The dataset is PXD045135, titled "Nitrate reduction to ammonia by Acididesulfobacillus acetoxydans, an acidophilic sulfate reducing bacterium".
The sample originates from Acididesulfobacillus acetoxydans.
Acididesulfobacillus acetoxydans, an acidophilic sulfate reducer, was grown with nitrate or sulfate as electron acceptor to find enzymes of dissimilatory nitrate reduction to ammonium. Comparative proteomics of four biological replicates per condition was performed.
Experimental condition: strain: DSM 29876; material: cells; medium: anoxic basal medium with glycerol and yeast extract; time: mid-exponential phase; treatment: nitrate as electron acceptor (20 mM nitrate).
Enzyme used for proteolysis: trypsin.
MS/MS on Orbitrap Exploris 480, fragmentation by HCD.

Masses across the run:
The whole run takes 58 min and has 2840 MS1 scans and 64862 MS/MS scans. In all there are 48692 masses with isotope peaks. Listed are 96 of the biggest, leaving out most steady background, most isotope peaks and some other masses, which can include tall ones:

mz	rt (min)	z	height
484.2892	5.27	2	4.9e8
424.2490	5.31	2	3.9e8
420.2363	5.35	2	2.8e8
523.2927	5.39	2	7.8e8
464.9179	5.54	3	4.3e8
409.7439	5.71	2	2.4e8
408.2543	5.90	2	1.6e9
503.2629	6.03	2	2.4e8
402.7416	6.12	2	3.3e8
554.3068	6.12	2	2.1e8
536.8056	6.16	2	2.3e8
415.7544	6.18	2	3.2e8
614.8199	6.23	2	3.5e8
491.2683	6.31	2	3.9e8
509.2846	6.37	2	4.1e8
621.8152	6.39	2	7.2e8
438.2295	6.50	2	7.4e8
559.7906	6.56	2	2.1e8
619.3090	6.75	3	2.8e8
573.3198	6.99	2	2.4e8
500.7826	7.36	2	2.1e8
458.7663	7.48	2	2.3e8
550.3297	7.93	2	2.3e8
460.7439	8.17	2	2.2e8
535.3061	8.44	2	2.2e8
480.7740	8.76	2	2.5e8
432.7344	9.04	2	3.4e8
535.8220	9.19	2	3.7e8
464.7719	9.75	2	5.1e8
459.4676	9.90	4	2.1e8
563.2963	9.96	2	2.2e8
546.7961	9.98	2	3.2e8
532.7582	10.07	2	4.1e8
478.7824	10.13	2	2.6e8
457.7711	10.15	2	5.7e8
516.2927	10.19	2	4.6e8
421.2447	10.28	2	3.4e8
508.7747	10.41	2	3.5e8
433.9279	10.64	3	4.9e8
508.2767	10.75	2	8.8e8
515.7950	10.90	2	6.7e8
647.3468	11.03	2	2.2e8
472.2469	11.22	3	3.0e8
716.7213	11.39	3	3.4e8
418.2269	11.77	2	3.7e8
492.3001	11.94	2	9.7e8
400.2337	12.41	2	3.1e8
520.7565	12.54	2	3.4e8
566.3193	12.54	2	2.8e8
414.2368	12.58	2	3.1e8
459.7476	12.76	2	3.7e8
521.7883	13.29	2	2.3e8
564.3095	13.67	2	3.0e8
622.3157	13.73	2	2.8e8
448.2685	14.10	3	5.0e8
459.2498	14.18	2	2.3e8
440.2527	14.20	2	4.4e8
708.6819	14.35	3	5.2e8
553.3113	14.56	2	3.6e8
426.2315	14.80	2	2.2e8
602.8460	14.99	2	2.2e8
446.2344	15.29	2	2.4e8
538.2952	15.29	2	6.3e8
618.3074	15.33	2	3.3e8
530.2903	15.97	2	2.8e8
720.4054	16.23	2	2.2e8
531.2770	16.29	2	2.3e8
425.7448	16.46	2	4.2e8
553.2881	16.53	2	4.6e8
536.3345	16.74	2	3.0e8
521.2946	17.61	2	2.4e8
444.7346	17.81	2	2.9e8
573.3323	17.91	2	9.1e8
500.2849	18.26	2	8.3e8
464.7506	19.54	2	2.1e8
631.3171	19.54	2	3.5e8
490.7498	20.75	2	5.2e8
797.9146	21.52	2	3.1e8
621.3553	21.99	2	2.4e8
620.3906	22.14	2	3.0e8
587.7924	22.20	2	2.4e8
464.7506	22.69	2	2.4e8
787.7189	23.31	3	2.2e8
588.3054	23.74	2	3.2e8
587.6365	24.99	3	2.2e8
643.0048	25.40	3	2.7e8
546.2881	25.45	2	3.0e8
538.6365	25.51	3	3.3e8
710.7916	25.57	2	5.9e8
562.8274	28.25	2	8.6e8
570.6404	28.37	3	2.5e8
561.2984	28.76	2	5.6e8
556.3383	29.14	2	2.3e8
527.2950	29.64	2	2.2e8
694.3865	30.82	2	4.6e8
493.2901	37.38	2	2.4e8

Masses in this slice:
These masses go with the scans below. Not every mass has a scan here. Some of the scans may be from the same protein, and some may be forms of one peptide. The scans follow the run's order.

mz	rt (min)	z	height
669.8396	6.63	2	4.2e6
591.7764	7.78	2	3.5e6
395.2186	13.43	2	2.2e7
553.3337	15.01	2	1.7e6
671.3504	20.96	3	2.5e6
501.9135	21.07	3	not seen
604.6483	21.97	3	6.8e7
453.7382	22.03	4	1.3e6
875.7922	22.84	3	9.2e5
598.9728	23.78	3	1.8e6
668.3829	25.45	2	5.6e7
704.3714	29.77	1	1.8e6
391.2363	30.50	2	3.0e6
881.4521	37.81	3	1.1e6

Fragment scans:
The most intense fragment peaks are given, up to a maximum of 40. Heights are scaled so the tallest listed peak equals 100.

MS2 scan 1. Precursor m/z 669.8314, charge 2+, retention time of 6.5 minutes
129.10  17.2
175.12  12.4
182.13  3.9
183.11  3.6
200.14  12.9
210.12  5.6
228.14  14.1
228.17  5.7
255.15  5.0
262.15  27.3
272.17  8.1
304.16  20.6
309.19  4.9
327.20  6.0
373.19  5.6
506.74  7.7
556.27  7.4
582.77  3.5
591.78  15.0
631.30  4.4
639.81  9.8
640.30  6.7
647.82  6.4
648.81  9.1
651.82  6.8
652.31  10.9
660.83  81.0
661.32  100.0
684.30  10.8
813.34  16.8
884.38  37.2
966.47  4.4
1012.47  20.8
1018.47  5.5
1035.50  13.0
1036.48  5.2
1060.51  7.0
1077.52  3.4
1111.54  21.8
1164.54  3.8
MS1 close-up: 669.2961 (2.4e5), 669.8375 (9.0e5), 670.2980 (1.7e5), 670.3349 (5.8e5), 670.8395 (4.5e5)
Labelled peaks: 661.32 precursor-NH3++; 660.83 precursor-H2O++; 304.16 y2; 591.78 y9++; 1035.50 b8; 175.12 y1; 373.19 b3; 1018.47 b8-NH3; 966.47 y7; 1164.54 b9; 582.77 b9++
Assignment: RTDYERVDER
Chance of being right: 90%
Source protein: Metallo-beta-lactamase super protein (DEACI_0683, A0A8S0WLJ8)

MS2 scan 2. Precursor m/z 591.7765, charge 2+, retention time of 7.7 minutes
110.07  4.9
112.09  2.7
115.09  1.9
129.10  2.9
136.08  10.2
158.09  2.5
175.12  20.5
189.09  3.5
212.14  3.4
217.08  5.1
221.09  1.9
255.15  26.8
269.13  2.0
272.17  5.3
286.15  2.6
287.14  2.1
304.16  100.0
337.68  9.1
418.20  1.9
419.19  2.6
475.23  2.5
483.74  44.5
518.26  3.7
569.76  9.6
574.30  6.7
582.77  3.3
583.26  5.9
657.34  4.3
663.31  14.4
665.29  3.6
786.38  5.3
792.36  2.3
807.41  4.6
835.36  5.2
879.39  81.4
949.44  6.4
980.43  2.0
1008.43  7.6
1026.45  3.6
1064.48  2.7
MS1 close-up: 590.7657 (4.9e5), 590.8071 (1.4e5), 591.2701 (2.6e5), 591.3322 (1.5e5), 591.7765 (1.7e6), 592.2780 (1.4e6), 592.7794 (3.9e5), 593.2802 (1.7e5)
Compared with scan 1, the neutral mass is about 156.11 Da lighter. The peaks in common include scan 1's y1 and y2. Shifted by that mass: scan 1's b8 to 879.39 (b7 here), b9 to 1008.43 (b8 here).
Labelled peaks: 304.16 y2; 879.39 b7; 483.74 y7++; 175.12 y1; 136.08 Y immonium; 337.68 y5++; 1008.43 b8; 949.44 y7-NH3; 583.26 precursor-NH3++; 786.38 y6-NH3; 217.08 b2; 657.34 y5-NH3; 518.26 y4; 665.29 b5; 189.09 a2; 582.77 precursor-H2O++; 1064.48 y8-NH3; 112.09 R-NH3 immonium; 286.15 y2-H2O; 419.19 y3; 475.23 y7-NH3++; 158.09 y1-NH3; 287.14 y2-NH3
Assignment: TDYERVDER
Chance of being right: 99%
Source protein: Metallo-beta-lactamase super protein (DEACI_0683, A0A8S0WLJ8)

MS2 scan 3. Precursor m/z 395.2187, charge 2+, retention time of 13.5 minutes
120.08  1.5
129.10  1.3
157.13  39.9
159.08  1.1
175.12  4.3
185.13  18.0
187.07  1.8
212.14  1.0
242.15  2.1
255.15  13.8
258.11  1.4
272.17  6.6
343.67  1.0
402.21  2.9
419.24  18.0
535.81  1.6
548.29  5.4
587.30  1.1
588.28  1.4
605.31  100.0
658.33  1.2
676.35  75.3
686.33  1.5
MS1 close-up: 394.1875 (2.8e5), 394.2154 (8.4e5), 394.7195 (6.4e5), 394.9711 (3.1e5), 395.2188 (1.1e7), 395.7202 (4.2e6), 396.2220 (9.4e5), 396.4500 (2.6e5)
Labelled peaks: 605.31 y5; 676.35 y6; 157.13 a2; 185.13 b2; 419.24 y3; 255.15 y2-NH3; 272.17 y2; 548.29 y4; 175.12 y1; 402.21 y3-NH3; 242.15 b3; 187.07 GE internal; 120.08 F immonium; 258.11 AGE internal; 588.28 y5-NH3; 658.33 y6-H2O; 159.08 GE-CO internal; 587.30 y5-H2O
Assignment: LAGEFPR
Chance of being right: 99%
Source protein: Metallo-beta-lactamase super protein (DEACI_0683, A0A8S0WLJ8)

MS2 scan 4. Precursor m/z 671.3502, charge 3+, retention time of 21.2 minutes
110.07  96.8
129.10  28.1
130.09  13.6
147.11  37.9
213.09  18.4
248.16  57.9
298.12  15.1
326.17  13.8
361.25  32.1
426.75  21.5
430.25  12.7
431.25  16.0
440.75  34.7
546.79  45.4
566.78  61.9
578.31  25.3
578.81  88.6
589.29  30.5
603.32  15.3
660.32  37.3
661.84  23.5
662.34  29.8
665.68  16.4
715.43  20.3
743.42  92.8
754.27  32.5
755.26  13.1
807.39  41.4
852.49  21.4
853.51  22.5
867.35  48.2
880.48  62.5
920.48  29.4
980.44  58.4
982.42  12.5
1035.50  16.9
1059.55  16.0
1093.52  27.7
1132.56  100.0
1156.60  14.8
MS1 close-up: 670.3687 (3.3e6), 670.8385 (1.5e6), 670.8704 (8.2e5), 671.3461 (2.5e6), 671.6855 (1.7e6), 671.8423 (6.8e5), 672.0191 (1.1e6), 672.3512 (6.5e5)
Labelled peaks: 1132.56 y10; 110.07 H immonium; 743.42 b7; 880.48 b8; 566.78 y10++; 546.79 b10++; 807.39 y7; 660.32 y6; 440.75 b8++; 589.29 y5; 920.48 y8; 852.49 a8; 715.43 a7; 213.09 PD internal; 1035.50 y9; 665.68 precursor-NH3+++; 603.32 b11++; 326.17 PDL internal
Assignment: GRVPVYAHPDLFAGHYGR
Chance of being right: 90%
Source protein: Metallo-beta-lactamase super protein (DEACI_0683, A0A8S0WLJ8)

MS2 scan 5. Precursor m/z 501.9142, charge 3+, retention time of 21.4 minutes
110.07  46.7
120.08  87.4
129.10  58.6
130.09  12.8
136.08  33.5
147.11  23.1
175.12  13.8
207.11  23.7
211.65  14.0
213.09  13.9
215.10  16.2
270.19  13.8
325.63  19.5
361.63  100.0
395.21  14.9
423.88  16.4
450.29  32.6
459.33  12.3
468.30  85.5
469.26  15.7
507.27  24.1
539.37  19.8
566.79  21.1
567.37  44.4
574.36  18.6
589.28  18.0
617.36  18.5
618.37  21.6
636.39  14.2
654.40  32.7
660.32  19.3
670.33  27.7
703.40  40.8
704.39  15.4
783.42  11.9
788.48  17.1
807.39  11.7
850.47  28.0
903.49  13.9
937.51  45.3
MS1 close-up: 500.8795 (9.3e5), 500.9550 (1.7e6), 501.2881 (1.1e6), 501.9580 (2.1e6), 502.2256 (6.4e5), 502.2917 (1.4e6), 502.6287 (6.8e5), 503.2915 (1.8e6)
Relative to scan 4, this peptide measures about 508.31 Da lighter. The peaks in common include that scan's y5, y6, y7 and y10++.
Labelled peaks: 120.08 F immonium; 110.07 H immonium; 136.08 Y immonium; 207.11 a2; 566.79 y10++; 660.32 y6; 589.28 y5; 423.88 y11+++; 395.21 y3; 175.12 y1; 807.39 y7
Assignment: YAHPDLFAGHYGR
Chance of being right: 85%
Could also be: none of these, 15%
Source protein: Metallo-beta-lactamase super protein (DEACI_0683, A0A8S0WLJ8)

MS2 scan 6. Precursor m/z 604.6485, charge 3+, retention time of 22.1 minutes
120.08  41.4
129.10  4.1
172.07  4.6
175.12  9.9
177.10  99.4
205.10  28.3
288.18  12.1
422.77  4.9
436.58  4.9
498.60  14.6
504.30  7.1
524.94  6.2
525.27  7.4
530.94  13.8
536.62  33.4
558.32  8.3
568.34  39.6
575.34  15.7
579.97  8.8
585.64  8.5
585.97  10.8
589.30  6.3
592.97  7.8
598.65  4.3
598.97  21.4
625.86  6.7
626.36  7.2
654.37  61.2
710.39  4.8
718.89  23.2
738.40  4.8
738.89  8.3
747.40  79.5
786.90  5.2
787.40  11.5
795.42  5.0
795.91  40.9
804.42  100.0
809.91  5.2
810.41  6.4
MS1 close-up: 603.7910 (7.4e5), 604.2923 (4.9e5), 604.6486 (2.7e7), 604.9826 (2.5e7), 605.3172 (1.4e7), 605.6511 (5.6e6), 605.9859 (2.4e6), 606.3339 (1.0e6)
Labelled peaks: 804.42 y14++; 177.10 a2; 747.40 y13++; 654.37 y11++; 120.08 F immonium; 795.91 y14-NH3++; 568.34 y9++; 536.62 y14+++; 205.10 b2; 718.89 y12++; 598.97 precursor-NH3+++; 575.34 y4; 498.60 y13+++; 288.18 y4++; 585.97 y15+++ 13C; 175.12 y1; 585.64 y15+++; 738.89 y13-NH3++; 558.32 y4-NH3; 626.36 y10++ 13C; 504.30 y8++; 625.86 y10++; 810.41 b15-H2O++; 795.42 y14-H2O++; 422.77 y7++; 738.40 y13-H2O++; 172.07 NG internal; 598.65 precursor-H2O+++
Assignment: GFNGEGDKYLGVPFRR
Chance of being right: 99%
Source protein: Metallo-beta-lactamase super protein (DEACI_0683, A0A8S0WLJ8)

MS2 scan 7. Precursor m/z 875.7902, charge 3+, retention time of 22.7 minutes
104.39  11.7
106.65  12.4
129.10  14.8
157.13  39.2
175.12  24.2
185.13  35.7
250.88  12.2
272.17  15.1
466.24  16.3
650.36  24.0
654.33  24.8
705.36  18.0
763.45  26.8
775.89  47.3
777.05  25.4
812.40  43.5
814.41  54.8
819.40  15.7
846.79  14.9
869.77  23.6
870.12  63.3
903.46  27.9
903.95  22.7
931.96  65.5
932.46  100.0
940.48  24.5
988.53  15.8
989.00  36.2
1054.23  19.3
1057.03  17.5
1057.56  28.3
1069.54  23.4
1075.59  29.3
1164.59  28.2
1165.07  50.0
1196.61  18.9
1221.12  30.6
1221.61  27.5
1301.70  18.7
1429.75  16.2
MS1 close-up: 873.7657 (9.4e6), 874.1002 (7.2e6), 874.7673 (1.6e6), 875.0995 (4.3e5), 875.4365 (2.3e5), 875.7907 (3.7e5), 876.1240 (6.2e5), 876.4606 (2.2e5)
Labelled peaks: 932.46 y16++ 13C; 931.96 y16++; 870.12 precursor-NH3+++; 814.41 y22+++; 775.89 y12++; 812.40 y6; 157.13 a2; 185.13 b2; 1221.12 y22++; 1075.59 b12; 1164.59 y21++; 903.46 y15++; 763.45 b8; 654.33 y10-NH3++; 175.12 y1; 650.36 b7; 1196.61 y9; 1301.70 b14; 1057.03 y18++; 1429.75 b15; 819.40 y13++
Assignment: AIIGGTHLGPASPEQQQKTMEYLR
Chance of being right: 99%
Source protein: Metallo-beta-lactamase super protein (DEACI_0683, A0A8S0WLJ8)

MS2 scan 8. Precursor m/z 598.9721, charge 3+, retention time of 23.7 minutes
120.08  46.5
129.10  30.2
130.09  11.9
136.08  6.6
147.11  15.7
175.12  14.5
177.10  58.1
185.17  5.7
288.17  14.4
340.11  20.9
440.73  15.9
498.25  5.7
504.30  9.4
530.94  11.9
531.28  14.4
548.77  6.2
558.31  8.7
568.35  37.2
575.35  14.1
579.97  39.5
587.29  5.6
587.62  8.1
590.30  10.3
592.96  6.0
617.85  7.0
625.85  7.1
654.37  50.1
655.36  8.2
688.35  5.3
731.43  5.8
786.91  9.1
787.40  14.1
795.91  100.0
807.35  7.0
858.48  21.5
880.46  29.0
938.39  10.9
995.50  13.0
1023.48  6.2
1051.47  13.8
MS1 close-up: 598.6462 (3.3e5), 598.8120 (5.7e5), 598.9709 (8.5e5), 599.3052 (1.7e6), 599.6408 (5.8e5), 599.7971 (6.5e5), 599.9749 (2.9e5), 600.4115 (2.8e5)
Labelled peaks: 795.91 y14++; 177.10 a2; 654.37 y11++; 120.08 F immonium; 579.97 y15+++; 568.35 y9++; 175.12 y1; 288.17 y4++; 531.28 y14+++ 13C; 787.40 y14-NH3++; 575.35 y4; 530.94 y14+++; 504.30 y8++; 786.91 y14-H2O++; 558.31 y4-NH3; 625.85 y10++; 136.08 Y immonium; 592.96 precursor-H2O+++; 731.43 y6
Assignment: GFN(-nh3)GEGDKYLGVPFRR
Chance of being right: 40%
Could also be: none of these, 60%
Source protein: Metallo-beta-lactamase super protein (DEACI_0683, A0A8S0WLJ8), if the peptide is right

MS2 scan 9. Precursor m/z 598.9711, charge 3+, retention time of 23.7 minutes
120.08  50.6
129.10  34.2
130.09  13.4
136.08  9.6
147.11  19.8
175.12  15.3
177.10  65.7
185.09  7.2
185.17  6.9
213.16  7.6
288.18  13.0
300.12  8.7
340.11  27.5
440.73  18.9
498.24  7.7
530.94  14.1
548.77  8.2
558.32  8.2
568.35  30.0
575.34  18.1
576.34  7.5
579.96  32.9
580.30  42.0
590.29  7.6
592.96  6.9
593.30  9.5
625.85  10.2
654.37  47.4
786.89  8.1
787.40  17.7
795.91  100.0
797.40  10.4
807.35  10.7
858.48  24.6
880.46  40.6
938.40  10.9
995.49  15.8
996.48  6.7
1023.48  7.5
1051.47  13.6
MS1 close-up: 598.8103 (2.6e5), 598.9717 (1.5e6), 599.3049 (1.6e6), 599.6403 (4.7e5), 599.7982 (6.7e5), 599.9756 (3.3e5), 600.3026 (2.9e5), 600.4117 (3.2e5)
Labelled peaks: 795.91 y14++; 177.10 a2; 120.08 F immonium; 654.37 y11++; 580.30 y15+++ 13C; 579.96 y15+++; 568.35 y9++; 575.34 y4; 787.40 y14-NH3++; 175.12 y1; 530.94 y14+++; 288.18 y4++; 625.85 y10++; 136.08 Y immonium; 593.30 precursor-NH3+++; 558.32 y4-NH3; 786.89 y14-H2O++; 592.96 precursor-H2O+++
Assignment: GFN(-nh3)GEGDKYLGVPFRR
Chance of being right: 40%
Could also be: none of these, 60%
Source protein: Metallo-beta-lactamase super protein (DEACI_0683, A0A8S0WLJ8), if the peptide is right

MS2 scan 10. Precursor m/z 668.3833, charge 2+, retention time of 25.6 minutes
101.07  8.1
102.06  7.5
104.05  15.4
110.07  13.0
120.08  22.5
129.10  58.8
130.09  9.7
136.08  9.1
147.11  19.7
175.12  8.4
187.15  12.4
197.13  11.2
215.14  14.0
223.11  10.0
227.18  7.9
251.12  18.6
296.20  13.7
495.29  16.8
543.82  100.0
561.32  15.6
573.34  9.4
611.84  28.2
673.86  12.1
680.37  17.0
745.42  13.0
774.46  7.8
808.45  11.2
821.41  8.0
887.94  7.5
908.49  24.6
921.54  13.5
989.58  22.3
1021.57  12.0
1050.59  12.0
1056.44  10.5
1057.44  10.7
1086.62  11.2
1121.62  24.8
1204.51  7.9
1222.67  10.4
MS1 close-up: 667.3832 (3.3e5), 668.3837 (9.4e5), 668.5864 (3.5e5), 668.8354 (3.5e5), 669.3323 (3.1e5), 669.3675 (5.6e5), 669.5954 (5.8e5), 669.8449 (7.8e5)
Labelled peaks: 129.10 y1-H2O; 611.84 y11++; 1121.62 y10; 120.08 F immonium; 147.11 y1; 561.32 y10++; 215.14 b2; 921.54 y8; 187.15 a2; 1050.59 y9; 808.45 y7; 197.13 b2-H2O; 1222.67 y11; 130.09 y1-NH3; 102.06 E immonium
Assignment: ITAELDKLTGFK
Chance of being right: 98%
Source protein: Extracellular ligand-binding receptor (DEACI_0435, A0A8S0XAH4)

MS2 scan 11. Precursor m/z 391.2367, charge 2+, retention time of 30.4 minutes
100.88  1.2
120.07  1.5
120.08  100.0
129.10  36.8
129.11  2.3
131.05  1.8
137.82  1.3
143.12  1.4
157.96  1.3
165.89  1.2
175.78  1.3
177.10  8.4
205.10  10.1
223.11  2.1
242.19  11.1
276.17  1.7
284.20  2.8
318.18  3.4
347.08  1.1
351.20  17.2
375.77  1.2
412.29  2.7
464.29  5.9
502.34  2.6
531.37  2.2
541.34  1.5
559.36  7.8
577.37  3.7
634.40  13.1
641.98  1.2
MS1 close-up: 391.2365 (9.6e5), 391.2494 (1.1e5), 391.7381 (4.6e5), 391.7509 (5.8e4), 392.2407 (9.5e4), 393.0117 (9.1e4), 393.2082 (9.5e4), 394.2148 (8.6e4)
Labelled peaks: 120.08 F immonium; 351.20 y3; 634.40 y6; 242.19 IK internal; 205.10 b2; 177.10 a2; 559.36 b5; 464.29 y4; 577.37 y5; 318.18 b3; 284.20 GLI internal; 412.29 GLIK internal; 223.11 y2; 276.17 KF internal
Assignment: FGLIKFG
Chance of being right: 98%
Source protein: Phosphatidylserine decarboxylase proenzyme (psd, A0A8S0XWQ0)

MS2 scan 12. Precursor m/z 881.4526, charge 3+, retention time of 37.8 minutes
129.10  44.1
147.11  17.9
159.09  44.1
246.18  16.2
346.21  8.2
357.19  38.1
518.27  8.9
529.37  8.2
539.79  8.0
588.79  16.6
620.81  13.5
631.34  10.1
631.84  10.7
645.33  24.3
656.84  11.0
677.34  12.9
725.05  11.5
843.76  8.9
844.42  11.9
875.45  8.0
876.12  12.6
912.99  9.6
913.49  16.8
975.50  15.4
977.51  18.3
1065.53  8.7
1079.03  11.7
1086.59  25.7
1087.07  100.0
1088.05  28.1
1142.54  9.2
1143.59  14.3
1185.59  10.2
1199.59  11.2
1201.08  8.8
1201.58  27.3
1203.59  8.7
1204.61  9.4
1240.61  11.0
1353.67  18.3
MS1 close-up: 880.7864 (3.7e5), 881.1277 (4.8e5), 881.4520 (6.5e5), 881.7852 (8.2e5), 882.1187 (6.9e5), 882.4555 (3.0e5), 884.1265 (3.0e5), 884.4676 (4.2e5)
Labelled peaks: 129.10 y1-H2O; 159.09 W immonium; 645.33 b11++; 1353.67 y12; 147.11 y1; 588.79 b10++; 246.18 y2; 677.34 y12++; 1199.59 y10; 1142.54 b20++; 1201.08 y21++; 529.37 y5; 875.45 precursor-H2O+++
Assignment: IKGTNPDLIWLPGYYNDDGLIVK plus a potassium ion in place of a proton (+37.956 Da), site not determined
Chance of being right: 40%
Could also be: none of these, 60%
Source protein: Extracellular ligand-binding receptor (DEACI_0435, A0A8S0XAH4), if the peptide is right

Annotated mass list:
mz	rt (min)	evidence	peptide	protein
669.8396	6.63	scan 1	RTDYERVDER	Metallo-beta-lactamase super protein (A0A8S0WLJ8)
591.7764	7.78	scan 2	TDYERVDER	Metallo-beta-lactamase super protein (A0A8S0WLJ8)
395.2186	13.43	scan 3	LAGEFPR	Metallo-beta-lactamase super protein (A0A8S0WLJ8)
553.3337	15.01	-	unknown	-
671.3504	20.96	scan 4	GRVPVYAHPDLFAGHYGR	Metallo-beta-lactamase super protein (A0A8S0WLJ8)
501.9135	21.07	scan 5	YAHPDLFAGHYGR	Metallo-beta-lactamase super protein (A0A8S0WLJ8)
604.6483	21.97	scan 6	GFNGEGDKYLGVPFRR	Metallo-beta-lactamase super protein (A0A8S0WLJ8)
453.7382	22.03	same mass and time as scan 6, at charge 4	GFNGEGDKYLGVPFRR	Metallo-beta-lactamase super protein (A0A8S0WLJ8)
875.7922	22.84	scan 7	AIIGGTHLGPASPEQQQKTMEYLR	Metallo-beta-lactamase super protein (A0A8S0WLJ8)
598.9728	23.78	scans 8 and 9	GFN(-nh3)GEGDKYLGVPFRR (only a guess)	Metallo-beta-lactamase super protein (A0A8S0WLJ8), if the peptide is right
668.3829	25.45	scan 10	ITAELDKLTGFK	Extracellular ligand-binding receptor (A0A8S0XAH4)
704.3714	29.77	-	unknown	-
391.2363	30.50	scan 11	FGLIKFG	psd
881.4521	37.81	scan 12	IKGTNPDLIWLPGYYNDDGLIVK, carrying a potassium ion in place of a proton (+37.956 Da) at an undetermined site (only a guess)	Extracellular ligand-binding receptor (A0A8S0XAH4), if the peptide is right

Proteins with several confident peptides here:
- Scans 1, 2, 3, 4, 5, 6 and 7: 7 peptides of Metallo-beta-lactamase super protein (DEACI_0683, A0A8S0WLJ8). These scans cover residues 84-117, 149-158, 215-238 and 259-265 of its 278 residues. Scans 8 and 9 may belong here too.